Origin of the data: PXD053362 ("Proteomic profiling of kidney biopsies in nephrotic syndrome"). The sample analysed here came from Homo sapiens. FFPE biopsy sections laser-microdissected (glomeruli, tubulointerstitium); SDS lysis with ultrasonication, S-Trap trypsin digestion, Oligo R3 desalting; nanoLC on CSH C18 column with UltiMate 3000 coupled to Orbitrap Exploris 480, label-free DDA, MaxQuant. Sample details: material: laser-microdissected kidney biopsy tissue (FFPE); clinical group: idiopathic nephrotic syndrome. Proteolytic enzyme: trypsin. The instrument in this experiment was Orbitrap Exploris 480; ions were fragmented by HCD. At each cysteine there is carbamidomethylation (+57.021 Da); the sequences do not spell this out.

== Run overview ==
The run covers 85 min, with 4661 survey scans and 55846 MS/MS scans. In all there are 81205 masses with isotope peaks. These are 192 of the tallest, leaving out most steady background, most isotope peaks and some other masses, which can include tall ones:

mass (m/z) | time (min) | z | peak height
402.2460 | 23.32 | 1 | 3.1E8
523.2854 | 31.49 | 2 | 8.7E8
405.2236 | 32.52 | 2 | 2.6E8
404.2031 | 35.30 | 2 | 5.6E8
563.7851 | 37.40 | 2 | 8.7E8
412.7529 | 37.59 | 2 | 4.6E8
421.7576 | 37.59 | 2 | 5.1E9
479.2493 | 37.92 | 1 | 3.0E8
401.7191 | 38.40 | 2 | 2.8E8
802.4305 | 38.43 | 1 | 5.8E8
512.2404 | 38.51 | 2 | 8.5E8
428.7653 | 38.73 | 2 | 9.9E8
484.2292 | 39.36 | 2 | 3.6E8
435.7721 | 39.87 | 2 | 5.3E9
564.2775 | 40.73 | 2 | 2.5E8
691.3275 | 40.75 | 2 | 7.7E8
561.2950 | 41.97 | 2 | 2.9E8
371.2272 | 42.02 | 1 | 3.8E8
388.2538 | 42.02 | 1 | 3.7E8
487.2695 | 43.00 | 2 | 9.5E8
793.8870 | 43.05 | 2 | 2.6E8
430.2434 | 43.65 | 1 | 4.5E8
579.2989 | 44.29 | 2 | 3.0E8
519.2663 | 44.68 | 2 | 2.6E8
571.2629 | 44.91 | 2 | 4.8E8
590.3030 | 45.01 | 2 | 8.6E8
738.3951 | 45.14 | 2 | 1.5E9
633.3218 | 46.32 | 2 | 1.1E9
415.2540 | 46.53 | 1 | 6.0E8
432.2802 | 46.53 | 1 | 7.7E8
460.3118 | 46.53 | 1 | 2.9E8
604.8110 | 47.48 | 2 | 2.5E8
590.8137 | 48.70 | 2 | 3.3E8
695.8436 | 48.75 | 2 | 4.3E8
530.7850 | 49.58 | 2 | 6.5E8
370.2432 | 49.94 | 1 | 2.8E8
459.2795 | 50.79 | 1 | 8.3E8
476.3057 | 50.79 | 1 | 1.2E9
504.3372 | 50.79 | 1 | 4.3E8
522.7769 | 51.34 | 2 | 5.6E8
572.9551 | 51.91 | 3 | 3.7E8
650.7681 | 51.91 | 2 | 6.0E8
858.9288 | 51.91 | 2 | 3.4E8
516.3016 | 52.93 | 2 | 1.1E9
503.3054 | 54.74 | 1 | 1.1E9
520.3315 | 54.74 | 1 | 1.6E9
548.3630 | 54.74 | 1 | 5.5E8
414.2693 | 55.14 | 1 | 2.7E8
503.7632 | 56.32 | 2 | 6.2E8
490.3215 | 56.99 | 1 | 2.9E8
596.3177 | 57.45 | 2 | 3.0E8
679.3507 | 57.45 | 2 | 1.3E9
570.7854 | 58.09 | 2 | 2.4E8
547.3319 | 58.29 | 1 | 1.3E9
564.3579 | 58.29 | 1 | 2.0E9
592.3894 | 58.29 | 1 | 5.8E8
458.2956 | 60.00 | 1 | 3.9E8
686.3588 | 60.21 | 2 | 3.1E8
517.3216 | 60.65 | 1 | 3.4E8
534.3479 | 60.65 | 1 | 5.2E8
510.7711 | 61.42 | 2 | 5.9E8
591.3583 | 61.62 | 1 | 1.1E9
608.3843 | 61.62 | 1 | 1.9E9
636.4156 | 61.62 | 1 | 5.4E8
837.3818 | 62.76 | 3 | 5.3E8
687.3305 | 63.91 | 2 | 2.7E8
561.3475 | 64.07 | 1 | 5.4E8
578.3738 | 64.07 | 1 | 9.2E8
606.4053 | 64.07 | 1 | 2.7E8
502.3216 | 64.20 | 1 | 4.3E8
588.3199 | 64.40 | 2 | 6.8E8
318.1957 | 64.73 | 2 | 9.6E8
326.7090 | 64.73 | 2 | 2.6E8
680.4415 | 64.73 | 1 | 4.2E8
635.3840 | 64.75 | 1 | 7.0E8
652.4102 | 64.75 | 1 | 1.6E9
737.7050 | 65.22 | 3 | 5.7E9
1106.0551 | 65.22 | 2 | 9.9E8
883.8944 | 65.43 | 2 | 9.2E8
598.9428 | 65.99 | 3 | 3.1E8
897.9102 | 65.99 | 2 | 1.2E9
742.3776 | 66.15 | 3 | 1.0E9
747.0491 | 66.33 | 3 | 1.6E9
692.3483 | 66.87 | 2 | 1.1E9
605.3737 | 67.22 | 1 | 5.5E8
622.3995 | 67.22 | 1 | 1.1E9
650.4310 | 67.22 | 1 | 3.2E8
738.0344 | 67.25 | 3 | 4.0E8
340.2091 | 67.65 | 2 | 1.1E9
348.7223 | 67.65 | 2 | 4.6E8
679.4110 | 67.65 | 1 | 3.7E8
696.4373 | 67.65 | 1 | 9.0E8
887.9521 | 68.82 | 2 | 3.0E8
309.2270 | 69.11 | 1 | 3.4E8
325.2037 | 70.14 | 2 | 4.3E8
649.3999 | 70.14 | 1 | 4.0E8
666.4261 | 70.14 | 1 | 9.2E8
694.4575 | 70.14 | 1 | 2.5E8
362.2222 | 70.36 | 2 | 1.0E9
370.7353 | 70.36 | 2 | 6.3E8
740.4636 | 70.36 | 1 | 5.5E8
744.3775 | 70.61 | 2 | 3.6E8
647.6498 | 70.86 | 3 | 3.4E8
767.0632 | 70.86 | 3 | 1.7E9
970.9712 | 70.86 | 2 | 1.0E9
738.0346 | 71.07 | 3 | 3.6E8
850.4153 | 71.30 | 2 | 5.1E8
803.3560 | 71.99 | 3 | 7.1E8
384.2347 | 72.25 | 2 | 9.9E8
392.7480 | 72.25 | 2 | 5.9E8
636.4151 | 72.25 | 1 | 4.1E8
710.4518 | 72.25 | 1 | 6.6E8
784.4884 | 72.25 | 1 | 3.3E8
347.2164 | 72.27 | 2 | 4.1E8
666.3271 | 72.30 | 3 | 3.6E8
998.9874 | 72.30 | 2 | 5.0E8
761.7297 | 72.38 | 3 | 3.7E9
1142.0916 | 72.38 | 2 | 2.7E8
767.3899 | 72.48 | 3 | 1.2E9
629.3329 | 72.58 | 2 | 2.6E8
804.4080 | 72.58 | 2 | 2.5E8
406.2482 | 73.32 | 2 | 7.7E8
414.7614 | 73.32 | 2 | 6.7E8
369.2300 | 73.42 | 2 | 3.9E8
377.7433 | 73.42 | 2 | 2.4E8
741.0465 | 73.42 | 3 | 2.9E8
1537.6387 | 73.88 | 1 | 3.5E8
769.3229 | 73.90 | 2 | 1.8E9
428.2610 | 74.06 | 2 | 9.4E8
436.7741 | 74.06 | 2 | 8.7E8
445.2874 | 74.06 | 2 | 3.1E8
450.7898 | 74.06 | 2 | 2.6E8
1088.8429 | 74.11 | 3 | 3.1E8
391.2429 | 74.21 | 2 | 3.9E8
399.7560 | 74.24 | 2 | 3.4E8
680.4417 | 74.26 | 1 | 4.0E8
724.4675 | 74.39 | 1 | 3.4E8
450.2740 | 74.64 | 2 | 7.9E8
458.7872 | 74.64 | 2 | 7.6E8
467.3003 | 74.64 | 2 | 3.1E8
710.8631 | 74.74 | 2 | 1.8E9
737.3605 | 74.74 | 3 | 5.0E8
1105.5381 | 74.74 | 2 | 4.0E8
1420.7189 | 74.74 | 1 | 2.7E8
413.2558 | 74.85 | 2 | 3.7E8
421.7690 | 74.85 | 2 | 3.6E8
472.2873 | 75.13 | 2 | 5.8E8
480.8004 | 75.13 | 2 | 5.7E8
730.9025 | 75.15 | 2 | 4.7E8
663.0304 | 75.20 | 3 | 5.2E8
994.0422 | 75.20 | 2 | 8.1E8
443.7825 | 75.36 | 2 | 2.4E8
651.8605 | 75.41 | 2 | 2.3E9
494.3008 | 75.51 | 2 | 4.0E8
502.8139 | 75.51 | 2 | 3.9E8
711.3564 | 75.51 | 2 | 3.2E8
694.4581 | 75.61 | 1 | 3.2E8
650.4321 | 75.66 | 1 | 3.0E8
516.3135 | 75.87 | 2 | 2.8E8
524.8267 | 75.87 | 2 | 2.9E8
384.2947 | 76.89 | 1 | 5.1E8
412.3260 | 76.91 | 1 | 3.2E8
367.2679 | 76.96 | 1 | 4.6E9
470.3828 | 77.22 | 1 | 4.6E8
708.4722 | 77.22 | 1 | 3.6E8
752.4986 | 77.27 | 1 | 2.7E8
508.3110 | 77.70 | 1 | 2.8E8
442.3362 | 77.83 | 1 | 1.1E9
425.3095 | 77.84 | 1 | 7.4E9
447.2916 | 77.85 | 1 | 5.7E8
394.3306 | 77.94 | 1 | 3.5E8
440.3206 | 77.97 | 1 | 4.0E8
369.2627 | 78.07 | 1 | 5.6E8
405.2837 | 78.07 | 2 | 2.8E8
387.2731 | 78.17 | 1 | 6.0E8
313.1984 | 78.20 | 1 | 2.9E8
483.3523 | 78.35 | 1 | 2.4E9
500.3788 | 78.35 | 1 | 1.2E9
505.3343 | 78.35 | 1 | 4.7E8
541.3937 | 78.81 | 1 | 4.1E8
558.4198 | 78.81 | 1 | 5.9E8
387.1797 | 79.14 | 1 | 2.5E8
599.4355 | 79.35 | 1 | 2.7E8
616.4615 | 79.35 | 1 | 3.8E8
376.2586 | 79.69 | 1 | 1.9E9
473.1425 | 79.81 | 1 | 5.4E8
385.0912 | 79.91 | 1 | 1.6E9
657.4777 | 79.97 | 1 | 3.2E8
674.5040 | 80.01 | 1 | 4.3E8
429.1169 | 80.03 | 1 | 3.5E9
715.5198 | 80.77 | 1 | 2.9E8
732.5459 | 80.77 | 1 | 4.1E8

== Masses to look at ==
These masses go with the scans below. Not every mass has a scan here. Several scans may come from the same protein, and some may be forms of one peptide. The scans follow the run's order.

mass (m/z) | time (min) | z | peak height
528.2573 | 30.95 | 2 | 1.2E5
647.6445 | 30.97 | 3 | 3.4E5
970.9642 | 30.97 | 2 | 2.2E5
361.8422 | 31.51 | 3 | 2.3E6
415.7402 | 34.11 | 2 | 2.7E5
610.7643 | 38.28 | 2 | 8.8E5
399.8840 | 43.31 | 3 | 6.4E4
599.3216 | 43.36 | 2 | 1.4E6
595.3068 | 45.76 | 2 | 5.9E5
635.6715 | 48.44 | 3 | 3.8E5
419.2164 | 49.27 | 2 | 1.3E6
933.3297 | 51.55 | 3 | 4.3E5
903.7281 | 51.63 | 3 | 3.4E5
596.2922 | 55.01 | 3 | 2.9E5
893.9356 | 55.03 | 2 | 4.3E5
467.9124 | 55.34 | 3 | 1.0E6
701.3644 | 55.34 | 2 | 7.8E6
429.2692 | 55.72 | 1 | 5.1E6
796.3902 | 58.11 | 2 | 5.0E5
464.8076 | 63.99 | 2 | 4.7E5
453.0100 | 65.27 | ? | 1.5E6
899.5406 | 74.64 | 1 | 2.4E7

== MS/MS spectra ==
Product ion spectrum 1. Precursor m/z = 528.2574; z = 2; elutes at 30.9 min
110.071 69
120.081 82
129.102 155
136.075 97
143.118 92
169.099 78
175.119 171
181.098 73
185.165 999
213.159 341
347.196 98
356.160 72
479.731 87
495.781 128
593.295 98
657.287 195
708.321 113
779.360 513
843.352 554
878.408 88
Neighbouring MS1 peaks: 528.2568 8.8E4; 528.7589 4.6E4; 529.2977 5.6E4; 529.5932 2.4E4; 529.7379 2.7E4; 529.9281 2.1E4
First choice: LVADYM(ox)AEK
ID confidence: very likely
From: Alcohol dehydrogenase 6 (ADH6, P28332)
Peak identities: y1-H2O at 129.102, imm(Y) at 136.075, a2 at 185.165, b2 at 213.159, y3 at 347.196, y5-CH4SO at 593.295, y5 at 657.287, y6-CH4SO at 708.321, y7-CH4SO at 779.360, y7 at 843.352

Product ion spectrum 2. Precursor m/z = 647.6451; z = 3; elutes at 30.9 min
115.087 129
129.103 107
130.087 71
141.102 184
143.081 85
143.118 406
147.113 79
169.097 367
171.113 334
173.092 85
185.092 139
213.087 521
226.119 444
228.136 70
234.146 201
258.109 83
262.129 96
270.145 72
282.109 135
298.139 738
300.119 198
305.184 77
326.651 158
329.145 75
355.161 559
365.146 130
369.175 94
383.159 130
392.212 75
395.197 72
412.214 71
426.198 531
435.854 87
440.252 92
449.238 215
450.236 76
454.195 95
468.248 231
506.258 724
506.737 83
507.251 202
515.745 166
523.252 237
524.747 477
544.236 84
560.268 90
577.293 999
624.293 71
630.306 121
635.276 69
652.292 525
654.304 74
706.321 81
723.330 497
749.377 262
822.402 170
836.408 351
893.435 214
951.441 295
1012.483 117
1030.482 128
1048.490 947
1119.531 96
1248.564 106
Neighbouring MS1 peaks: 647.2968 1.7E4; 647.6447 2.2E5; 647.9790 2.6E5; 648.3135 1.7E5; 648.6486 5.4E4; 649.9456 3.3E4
First choice: VAPAEPQEAPDSTAAGGSASK
ID confidence: near certain
From: Triokinase/FMN cyclase (TKFC, Q3LXA3)
Peak identities: internal AA-CO at 115.087, y1-H2O at 129.103, y1-NH3 at 130.087, internal AP-CO at 141.102, internal AA at 143.081, a2 at 143.118, y1 at 147.113, internal AP at 169.097, b2 at 171.113, internal TA at 173.092, internal PD-CO at 185.092, internal PD at 213.087, internal PQ at 226.119, y2 at 234.146, internal QE at 258.109, internal PDS-H2O at 282.109, internal PAE at 298.139, internal PDS at 300.119, y3 at 305.184, internal QEA at 329.145, internal EPQ at 355.161, internal APAE at 369.175, y4 at 392.212, internal AEPQ at 426.198, a5 at 440.252, y5 at 449.238, b5-H2O at 450.236, b5 at 468.248, y6 at 506.258, y12-H2O++ at 515.745, internal PAEPQ at 523.252, y12++ at 524.747, y13++ at 560.268, y7 at 577.293, internal PAEPQE at 652.292, y9 at 749.377, b8 at 822.402, y10 at 836.408, b9 at 893.435, y11 at 951.441, y12-H2O at 1030.482, y12 at 1048.490, y13 at 1119.531, y14 at 1248.564

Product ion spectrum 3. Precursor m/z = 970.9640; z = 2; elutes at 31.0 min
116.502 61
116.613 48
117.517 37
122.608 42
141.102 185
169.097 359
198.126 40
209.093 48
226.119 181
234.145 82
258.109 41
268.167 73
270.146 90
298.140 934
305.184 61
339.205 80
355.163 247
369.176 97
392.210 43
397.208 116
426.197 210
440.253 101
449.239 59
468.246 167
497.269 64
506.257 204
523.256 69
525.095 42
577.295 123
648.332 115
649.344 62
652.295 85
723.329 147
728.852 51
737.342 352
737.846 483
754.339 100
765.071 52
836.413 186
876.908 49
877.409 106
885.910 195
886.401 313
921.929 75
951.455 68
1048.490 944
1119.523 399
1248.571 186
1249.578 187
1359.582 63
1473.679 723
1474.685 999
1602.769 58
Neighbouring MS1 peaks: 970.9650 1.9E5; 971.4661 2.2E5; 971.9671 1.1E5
The same neutral mass as scan 2, at another charge and at about the same time. The peaks in common include scan 2's y4, y5, y6, y7, y10, y12, y13 and y14.
First choice: VAPAEPQEAPDSTAAGGSASK
ID confidence: near certain
From: Triokinase/FMN cyclase (TKFC, Q3LXA3)
Peak identities: internal AP-CO at 141.102, internal AP at 169.097, internal PQ at 226.119, y2 at 234.145, internal QE at 258.109, b3 at 268.167, internal PAE at 298.140, y3 at 305.184, b4 at 339.205, internal EPQ at 355.163, internal APAE at 369.176, y4 at 392.210, internal AEPQ at 426.197, a5 at 440.253, y5 at 449.239, b5 at 468.246, y6 at 506.257, y7 at 577.295, y8 at 648.332, internal PAEPQE at 652.295, y16++ at 737.342, y16++ isotope at 737.846, y10 at 836.413, y19-H2O++ at 876.908, y19++ at 885.910, y12 at 1048.490, y13 at 1119.523, y14 at 1248.571, y14 isotope at 1249.578, y16 at 1473.679, b16-H2O at 1474.685

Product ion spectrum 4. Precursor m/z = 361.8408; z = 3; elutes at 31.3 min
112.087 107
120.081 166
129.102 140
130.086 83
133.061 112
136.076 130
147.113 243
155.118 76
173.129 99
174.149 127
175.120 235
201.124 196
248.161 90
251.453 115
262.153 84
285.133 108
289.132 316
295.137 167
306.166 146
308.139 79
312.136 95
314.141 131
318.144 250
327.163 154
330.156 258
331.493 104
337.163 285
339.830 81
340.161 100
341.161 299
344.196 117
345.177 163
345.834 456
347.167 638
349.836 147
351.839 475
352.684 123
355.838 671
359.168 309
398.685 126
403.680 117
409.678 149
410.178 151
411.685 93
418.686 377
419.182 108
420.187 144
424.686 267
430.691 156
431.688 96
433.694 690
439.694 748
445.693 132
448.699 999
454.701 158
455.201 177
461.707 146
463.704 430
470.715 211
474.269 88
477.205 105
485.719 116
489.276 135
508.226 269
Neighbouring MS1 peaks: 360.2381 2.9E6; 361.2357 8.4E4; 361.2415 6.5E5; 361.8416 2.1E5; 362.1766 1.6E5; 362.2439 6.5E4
First choice: no reliable match

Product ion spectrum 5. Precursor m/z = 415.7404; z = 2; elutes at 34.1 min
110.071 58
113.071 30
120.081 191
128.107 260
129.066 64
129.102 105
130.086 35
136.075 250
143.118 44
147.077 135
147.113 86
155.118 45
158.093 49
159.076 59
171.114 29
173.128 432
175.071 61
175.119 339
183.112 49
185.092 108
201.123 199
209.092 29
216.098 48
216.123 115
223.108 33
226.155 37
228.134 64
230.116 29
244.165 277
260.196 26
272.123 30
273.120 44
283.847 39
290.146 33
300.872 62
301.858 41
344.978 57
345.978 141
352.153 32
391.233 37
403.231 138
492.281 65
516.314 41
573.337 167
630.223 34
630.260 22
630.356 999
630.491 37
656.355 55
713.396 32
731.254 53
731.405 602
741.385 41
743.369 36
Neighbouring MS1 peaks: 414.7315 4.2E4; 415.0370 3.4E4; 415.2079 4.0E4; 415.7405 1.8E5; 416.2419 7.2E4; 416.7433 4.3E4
First choice: VTGGLLDR
ID confidence: near certain
From: Ankyrin-3 (ANK3, Q12955)
Peak identities: internal GL-CO at 143.118, y1-NH3 at 158.093, internal TG at 159.076, internal GL at 171.114, a2 at 173.128, y1 at 175.119, b2-H2O at 183.112, b2 at 201.123, internal TGG at 216.098, internal GGL at 228.134, y2-NH3 at 273.120, y2 at 290.146, y3 at 403.231, y4 at 516.314, y5 at 573.337, y6 at 630.356, b7 at 656.355, y7-H2O at 713.396, y7 at 731.405

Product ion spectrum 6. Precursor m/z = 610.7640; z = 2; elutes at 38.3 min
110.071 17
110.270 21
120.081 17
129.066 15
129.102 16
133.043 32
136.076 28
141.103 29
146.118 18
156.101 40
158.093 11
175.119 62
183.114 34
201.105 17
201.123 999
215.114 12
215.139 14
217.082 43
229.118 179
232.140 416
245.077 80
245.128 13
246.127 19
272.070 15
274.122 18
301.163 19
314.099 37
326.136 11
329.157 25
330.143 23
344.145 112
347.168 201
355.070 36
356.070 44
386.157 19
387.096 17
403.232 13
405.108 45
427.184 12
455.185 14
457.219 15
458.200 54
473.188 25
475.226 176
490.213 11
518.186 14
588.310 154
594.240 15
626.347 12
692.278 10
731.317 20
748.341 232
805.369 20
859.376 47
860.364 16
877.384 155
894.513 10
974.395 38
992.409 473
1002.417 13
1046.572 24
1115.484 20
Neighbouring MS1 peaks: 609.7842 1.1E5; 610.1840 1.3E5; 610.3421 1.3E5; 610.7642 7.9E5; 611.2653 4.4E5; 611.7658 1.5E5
First choice: DIDECLQN(deam)GR
ID confidence: near certain
From: Fibrillin-1 (FBN1, P35555)
Peak identities: imm(C(cam)) at 133.043, y1-NH3 at 158.093, y1 at 175.119, a2 at 201.123, y2-NH3 at 215.114, internal DE-CO at 217.082, b2 at 229.118, y2 at 232.140, internal DE at 245.077, internal CL-CO at 246.127, internal CL at 274.122, b3-H2O at 326.136, y3-H2O at 329.157, y3-NH3 at 330.143, b3 at 344.145, y3 at 347.168, internal DEC-H2O at 387.096, internal DEC at 405.108, y4-NH3 at 458.200, b4 at 473.188, y4 at 475.226, y5 at 588.310, y6-NH3 at 731.317, y6 at 748.341, y7-H2O at 859.376, y7-NH3 at 860.364, y7 at 877.384, y8-H2O at 974.395, y8 at 992.409

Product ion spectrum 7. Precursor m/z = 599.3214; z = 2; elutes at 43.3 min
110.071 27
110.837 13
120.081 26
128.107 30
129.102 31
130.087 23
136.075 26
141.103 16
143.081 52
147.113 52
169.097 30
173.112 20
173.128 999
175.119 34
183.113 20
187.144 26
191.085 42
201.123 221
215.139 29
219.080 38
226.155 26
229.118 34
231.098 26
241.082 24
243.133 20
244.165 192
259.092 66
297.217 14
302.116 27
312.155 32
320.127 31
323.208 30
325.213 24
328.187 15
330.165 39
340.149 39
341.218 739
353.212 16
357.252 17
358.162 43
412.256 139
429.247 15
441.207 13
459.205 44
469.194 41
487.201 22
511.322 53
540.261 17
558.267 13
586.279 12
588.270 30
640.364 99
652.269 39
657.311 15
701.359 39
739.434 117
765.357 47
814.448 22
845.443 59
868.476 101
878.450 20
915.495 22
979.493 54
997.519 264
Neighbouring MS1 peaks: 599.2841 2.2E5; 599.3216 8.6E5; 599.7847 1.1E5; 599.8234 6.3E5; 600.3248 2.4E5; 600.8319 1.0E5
First choice: SIEEVEVAPPK
ID confidence: near certain
From: Alcohol dehydrogenase 6 (ADH6, P28332) (or a close relative)
Peak identities: y1-H2O at 129.102, y1-NH3 at 130.087, internal AP-CO at 141.103, y1 at 147.113, internal AP at 169.097, a2 at 173.128, b2-H2O at 183.113, b2 at 201.123, internal IE-CO at 215.139, y2-H2O at 226.155, internal EV at 229.118, internal EE-CO at 231.098, internal EE-H2O at 241.082, internal IE at 243.133, y2 at 244.165, internal EE at 259.092, b3-H2O at 312.155, y3-H2O at 323.208, internal VEV at 328.187, b3 at 330.165, internal EEV-H2O at 340.149, y3 at 341.218, internal EEV at 358.162, y4 at 412.256, b4 at 459.205, internal EEVE at 487.201, y5 at 511.322, b5-H2O at 540.261, y6 at 640.364, y7 at 739.434, y8 at 868.476, y9 at 997.519

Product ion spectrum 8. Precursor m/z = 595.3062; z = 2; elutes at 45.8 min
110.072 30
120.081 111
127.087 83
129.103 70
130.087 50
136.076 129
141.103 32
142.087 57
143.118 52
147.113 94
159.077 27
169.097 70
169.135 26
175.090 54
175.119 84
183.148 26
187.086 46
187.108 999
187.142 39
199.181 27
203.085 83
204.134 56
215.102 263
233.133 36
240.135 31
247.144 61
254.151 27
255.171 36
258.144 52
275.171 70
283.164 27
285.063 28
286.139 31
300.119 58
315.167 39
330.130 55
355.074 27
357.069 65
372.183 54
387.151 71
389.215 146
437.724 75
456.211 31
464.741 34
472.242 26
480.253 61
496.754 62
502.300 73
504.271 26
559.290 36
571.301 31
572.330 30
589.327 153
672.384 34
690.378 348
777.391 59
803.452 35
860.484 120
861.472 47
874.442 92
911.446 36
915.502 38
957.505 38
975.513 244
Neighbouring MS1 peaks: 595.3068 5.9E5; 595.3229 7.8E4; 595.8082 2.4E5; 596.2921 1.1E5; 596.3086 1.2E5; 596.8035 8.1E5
First choice: DVDGLTSINAGK
ID confidence: near certain
From: C-1-tetrahydrofolate synthase, cytoplasmic (MTHFD1, P11586)
Peak identities: y1-H2O at 129.103, y1-NH3 at 130.087, y1 at 147.113, a2 at 187.108, y2 at 204.134, b2 at 215.102, y3-NH3 at 258.144, y3 at 275.171, internal DGL at 286.139, internal SIN at 315.167, b3 at 330.130, y4-NH3 at 372.183, b4 at 387.151, y4 at 389.215, y5 at 502.300, y6 at 589.327, y7 at 690.378, y9 at 860.484, y10-H2O at 957.505, y10 at 975.513

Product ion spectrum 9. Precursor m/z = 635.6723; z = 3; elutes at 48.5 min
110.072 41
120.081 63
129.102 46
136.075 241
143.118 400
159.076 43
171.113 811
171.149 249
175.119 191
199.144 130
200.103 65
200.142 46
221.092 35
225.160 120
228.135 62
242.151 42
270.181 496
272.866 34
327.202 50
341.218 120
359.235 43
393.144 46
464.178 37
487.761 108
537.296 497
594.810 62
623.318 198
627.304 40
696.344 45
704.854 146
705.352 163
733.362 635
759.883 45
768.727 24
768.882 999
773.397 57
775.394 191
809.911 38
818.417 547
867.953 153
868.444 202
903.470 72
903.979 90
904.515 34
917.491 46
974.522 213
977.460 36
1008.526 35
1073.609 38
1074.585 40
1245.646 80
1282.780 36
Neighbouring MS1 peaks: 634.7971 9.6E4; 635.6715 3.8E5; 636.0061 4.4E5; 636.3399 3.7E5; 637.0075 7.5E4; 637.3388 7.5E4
First choice: VAVVAGYGDVGK(me)GCAQALR
ID confidence: very likely
From: Adenosylhomocysteinase (AHCY, P23526)
Peak identities: imm(Y) at 136.075, a2 at 143.118, b2 at 171.113, internal VV-CO at 171.149, y1 at 175.119, internal VV at 199.144, internal AQ at 200.103, internal GY at 221.092, internal VAG at 228.135, b3 at 270.181, internal VVAG at 327.202, internal AVVA at 341.218, y3 at 359.235, y9++ at 487.761, y10++ at 537.296, y11++ at 594.810, y12++ at 623.318, y13-NH3++ at 696.344, y13++ at 704.854, y13++ isotope at 705.352, y14++ at 733.362, y15-H2O++ at 759.883, y15++ at 768.882, y7 at 775.394, y16-NH3++ at 809.911, y16++ at 818.417, y17++ at 867.953, y18++ at 903.470, y18++ isotope at 903.979, y8 at 917.491, y9 at 974.522, y12 at 1245.646

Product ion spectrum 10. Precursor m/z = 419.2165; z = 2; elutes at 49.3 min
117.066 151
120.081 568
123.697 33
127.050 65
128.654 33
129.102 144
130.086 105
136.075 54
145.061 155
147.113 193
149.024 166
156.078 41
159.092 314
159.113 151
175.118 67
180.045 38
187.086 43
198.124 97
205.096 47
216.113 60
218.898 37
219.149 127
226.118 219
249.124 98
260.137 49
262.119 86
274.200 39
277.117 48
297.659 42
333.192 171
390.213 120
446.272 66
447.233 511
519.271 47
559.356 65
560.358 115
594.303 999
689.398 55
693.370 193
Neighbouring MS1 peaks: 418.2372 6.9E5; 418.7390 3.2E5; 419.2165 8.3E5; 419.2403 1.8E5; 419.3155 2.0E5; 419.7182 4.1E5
First choice: GSVFGGWK
ID confidence: near certain
From: Alcohol dehydrogenase 6 (ADH6, P28332)
Peak identities: a2 at 117.066, imm(F) at 120.081, b2-H2O at 127.050, y1-H2O at 129.102, y1-NH3 at 130.086, b2 at 145.061, y1 at 147.113, imm(W) at 159.092, internal FG at 205.096, b3-H2O at 226.118, internal FGG at 262.119, y5++ at 297.659, y2 at 333.192, y3 at 390.213, y4 at 447.233, y5 at 594.303, y6 at 693.370

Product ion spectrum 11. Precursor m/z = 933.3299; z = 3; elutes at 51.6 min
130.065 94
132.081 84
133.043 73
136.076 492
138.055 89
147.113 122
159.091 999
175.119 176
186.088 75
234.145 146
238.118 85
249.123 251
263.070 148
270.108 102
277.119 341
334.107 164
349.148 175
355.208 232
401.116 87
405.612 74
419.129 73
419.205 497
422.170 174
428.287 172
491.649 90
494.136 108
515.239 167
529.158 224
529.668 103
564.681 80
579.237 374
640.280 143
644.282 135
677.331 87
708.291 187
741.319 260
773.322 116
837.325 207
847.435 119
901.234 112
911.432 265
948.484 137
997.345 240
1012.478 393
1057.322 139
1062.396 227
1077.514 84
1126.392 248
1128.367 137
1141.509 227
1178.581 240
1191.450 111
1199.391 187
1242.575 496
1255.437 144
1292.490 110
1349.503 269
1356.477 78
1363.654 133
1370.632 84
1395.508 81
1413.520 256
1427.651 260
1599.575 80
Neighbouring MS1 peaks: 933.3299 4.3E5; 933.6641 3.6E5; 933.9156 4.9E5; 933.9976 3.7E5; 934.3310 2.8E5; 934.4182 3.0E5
First choice: M(ox)DACCCSVGAAWGTEECEECPM(ox)R
ID confidence: near certain
From: Fibrillin-1 (FBN1, P35555)
Peak identities: imm(C(cam)) at 133.043, imm(W) at 159.091, y1 at 175.119, b2 at 263.070, b3-CH4SO at 270.108, b3 at 334.107, y3-CH4SO at 355.208, y3 at 419.205, b4 at 494.136, y4-CH4SO at 515.239, y4 at 579.237, y5-CH4SO at 644.282, y5 at 708.291, y6-CH4SO at 773.322, y6 at 837.325, b7 at 901.234, y7 at 997.345, b9 at 1057.322, y8-CH4SO at 1062.396, y8 at 1126.392, b10 at 1128.367, b11 at 1199.391, y9 at 1255.437, y10-CH4SO at 1292.490, y11-CH4SO at 1349.503, y10 at 1356.477, y11-H2O at 1395.508, y11 at 1413.520, y12 at 1599.575
Probable co-eluting peptide: EFYGQTETGLTCM(ox)VSK [z=2] - y1 at 147.113, y2 at 234.145, b2 at 277.119, y5 at 640.280, y8 at 911.432, y9 at 1012.478, y11 at 1242.575, y12 at 1370.632, y13 at 1427.651

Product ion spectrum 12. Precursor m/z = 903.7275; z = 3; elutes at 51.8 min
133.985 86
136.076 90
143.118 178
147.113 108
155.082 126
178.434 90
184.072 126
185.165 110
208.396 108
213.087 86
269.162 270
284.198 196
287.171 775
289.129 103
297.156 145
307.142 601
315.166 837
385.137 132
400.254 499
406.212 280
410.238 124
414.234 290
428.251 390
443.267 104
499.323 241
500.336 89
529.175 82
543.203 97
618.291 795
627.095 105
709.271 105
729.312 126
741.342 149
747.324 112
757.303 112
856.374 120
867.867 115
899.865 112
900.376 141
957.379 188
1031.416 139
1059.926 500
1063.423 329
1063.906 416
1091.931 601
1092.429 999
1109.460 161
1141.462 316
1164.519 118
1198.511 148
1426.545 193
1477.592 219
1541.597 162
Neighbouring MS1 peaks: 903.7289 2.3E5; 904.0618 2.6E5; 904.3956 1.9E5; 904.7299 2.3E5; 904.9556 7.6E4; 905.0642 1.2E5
First choice: GSGIIVGPDDSAVDM(ox)DECKEPDVCK
ID confidence: near certain
From: Fibrillin-1 (FBN1, P35555)
Peak identities: y1 at 147.113, internal GP at 155.082, b3-H2O at 184.072, internal PD at 213.087, internal GII at 284.198, a4 at 287.171, b4-H2O at 297.156, y2 at 307.142, b4 at 315.166, internal GPDD at 385.137, a5 at 400.254, y3 at 406.212, b5-H2O at 410.238, b5 at 428.251, y5 at 618.291, y6-H2O at 729.312, y6 at 747.324, y15-CH4SO++ at 867.867, y15++ at 899.865, y16++ at 957.379, y18-CH4SO++ at 1031.416, y19-CH4SO++ at 1059.926, y18++ at 1063.423, y19++ at 1091.931, y19++ isotope at 1092.429, y20-CH4SO++ at 1109.460, y20++ at 1141.462, y9 at 1164.519, y11 at 1426.545, y12-CH4SO at 1477.592, y12 at 1541.597

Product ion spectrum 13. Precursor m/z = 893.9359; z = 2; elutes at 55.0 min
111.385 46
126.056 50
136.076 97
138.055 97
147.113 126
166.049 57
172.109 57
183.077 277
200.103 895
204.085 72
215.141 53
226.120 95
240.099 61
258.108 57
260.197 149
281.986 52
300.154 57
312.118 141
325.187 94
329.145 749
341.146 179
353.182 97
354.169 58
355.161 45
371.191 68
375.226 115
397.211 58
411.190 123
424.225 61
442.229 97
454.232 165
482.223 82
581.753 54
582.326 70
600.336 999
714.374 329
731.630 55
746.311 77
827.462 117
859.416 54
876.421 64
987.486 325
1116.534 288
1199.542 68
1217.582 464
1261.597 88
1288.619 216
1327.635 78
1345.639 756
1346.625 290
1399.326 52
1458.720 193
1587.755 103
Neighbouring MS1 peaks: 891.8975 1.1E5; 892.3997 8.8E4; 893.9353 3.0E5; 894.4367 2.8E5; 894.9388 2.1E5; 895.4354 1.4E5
First choice: AQELGATECLNPQDLK
ID confidence: near certain
From: Alcohol dehydrogenase 6 (ADH6, P28332)
Peak identities: y1 at 147.113, a2 at 172.109, b2-NH3 at 183.077, b2 at 200.103, internal PQ at 226.120, internal QE-H2O at 240.099, internal QE at 258.108, y2 at 260.197, internal ELG at 300.154, b3-NH3 at 312.118, internal LNP at 325.187, b3 at 329.145, internal PQD at 341.146, internal QEL-H2O at 353.182, internal QEL at 371.191, y3 at 375.226, b4 at 442.229, internal PQDL at 454.232, b5-NH3 at 482.223, y5-H2O at 582.326, y5 at 600.336, y6 at 714.374, y7 at 827.462, y8 at 987.486, y9 at 1116.534, y10 at 1217.582, y11 at 1288.619, y12-H2O at 1327.635, y12 at 1345.639, y13 at 1458.720, y14 at 1587.755

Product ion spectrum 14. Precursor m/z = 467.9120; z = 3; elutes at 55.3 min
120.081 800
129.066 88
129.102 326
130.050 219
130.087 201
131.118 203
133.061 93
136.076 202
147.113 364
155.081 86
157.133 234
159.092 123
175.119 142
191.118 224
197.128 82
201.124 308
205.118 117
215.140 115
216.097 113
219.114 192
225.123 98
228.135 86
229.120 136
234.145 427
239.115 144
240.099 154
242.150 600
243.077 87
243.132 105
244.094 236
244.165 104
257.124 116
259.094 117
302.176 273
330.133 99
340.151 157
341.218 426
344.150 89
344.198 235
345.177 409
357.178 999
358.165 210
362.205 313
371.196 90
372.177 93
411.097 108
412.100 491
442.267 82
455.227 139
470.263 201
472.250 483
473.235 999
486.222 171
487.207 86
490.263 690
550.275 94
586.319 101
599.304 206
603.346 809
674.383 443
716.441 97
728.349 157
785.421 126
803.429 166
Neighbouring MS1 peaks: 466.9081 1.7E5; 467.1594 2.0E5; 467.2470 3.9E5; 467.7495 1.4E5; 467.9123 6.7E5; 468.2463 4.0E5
First choice: LQDLEEALQQSK
ID confidence: near certain
From: Keratin, type II cytoskeletal 1b (KRT77, Q7Z794) (or a close relative), a common contaminant
Peak identities: y1-H2O at 129.102, y1-NH3 at 130.087, y1 at 147.113, internal DL-CO at 201.124, internal LE-CO at 215.140, internal QS at 216.097, b2-NH3 at 225.123, internal DL at 229.120, y2 at 234.145, b2 at 242.150, internal LE at 243.132, internal QD at 244.094, internal QQ at 257.124, internal EE at 259.094, y5++ at 302.176, internal EEA at 330.133, b3-NH3 at 340.151, y3-NH3 at 345.177, b3 at 357.178, y3 at 362.205, internal LEE at 372.177, a4 at 442.267, b4 at 470.263, y4-H2O at 472.250, y4-NH3 at 473.235, internal QDLE at 486.222, internal DLEE at 487.207, y4 at 490.263, y5-NH3 at 586.319, b5 at 599.304, y5 at 603.346, y6 at 674.383, b6 at 728.349, y7-H2O at 785.421, y7 at 803.429

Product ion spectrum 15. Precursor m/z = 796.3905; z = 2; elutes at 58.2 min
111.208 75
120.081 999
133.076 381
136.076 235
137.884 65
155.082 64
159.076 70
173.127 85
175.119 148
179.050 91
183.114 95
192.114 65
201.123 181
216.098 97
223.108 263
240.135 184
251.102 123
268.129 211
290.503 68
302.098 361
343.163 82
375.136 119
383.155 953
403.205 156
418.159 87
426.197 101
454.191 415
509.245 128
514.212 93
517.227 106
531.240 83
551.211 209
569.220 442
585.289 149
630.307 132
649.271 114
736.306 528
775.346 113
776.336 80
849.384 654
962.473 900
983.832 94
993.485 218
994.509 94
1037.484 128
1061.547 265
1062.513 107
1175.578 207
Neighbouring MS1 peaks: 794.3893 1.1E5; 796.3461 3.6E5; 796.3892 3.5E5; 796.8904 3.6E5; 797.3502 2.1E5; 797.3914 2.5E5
First choice: ISDTNVILSMDNNR
ID confidence: near certain
From: Keratin, type II cytoskeletal 1b (KRT77, Q7Z794) (or a close relative), a common contaminant
Peak identities: a2 at 173.127, y1 at 175.119, b2-H2O at 183.114, b2 at 201.123, y3 at 403.205, internal SDTN at 418.159, b5-NH3 at 514.212, b5 at 531.240, b6 at 630.307, y5 at 649.271, y6 at 736.306, y7 at 849.384, y8 at 962.473, y9 at 1061.547, y10 at 1175.578

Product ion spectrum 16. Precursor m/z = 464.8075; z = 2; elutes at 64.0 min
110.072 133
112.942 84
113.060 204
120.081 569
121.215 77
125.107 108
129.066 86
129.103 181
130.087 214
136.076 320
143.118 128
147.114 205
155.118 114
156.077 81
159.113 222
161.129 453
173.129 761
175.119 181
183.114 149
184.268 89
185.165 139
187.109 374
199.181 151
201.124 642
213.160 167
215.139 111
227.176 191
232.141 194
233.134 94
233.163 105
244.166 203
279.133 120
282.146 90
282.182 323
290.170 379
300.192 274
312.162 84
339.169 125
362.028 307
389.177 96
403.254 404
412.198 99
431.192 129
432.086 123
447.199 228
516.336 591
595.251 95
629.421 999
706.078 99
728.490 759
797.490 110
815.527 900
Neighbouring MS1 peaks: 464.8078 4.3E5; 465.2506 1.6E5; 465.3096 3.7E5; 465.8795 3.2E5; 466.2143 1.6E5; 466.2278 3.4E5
First choice: LSVLLLE(me)K
ID confidence: very likely
Other possibilities: LSVLLLEK(me), long shot
The doubt is over which residue is modified.
From: Triokinase/FMN cyclase (TKFC, Q3LXA3)
Peak identities under the best match: y1-H2O at 129.103, y1-NH3 at 130.087, y1 at 147.114, internal SV-CO at 159.113, a2 at 173.129, b2-H2O at 183.114, internal VL-CO at 185.165, internal SV at 187.109, internal LL-CO at 199.181, b2 at 201.124, internal VL at 213.160, internal LL at 227.176, b3-H2O at 282.182, y2 at 290.170, b3 at 300.192, y3 at 403.254, y4 at 516.336, y5 at 629.421, y6 at 728.490, y7 at 815.527

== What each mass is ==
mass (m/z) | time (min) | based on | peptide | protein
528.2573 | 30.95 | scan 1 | LVADYM(ox)AEK | ADH6
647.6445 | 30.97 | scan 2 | VAPAEPQEAPDSTAAGGSASK | TKFC
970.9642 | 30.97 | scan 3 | VAPAEPQEAPDSTAAGGSASK | TKFC
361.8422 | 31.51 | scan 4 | unknown | -
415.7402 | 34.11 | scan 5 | VTGGLLDR | ANK3
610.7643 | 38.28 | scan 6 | DIDECLQN(deam)GR | FBN1
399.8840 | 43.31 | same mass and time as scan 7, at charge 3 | SIEEVEVAPPK | ADH6 (or a close relative)
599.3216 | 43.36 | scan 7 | SIEEVEVAPPK | ADH6 (or a close relative)
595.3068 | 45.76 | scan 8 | DVDGLTSINAGK | MTHFD1
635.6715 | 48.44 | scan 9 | VAVVAGYGDVGK(me)GCAQALR | AHCY
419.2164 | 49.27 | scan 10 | GSVFGGWK | ADH6
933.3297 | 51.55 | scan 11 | M(ox)DACCCSVGAAWGTEECEECPM(ox)R | FBN1
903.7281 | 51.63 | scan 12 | GSGIIVGPDDSAVDM(ox)DECKEPDVCK | FBN1
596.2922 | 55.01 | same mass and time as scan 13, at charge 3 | AQELGATECLNPQDLK | ADH6
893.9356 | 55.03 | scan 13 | AQELGATECLNPQDLK | ADH6
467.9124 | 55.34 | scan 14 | LQDLEEALQQSK | KRT77 (or a close relative), a contaminant
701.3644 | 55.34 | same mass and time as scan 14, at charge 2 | LQDLEEALQQSK | KRT77 (or a close relative), a contaminant
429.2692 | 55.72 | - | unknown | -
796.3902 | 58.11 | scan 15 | ISDTNVILSMDNNR | KRT77 (or a close relative), a contaminant
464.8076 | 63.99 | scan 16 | LSVLLLE(me)K (site uncertain) | TKFC
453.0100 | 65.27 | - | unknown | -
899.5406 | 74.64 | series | probably an ethoxylated polymer, in a series with steps of C2H4O | -

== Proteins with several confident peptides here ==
- Scans 1, 7, 10 and 13: 4 peptides of Alcohol dehydrogenase 6 (ADH6, P28332). These scans cover residues 23-33, 233-248, 317-324 and 332-340 of its 368 residues. 1 of the peptides could also come from a close relative.
- Scans 2, 3 and 16: 2 peptides of Triokinase/FMN cyclase (TKFC, Q3LXA3). These scans cover residues 352-372 and 435-442 of its 575 residues.
- Scans 6, 11 and 12: 3 peptides of Fibrillin-1 (FBN1, P35555). These scans cover residues 530-539, 977-999 and 2114-2138 of its 2871 residues.
- Scans 14 and 15: 2 peptides of Keratin, type II cytoskeletal 1b (KRT77, Q7Z794), a common contaminant. These scans cover residues 314-327 and 428-439 of its 578 residues.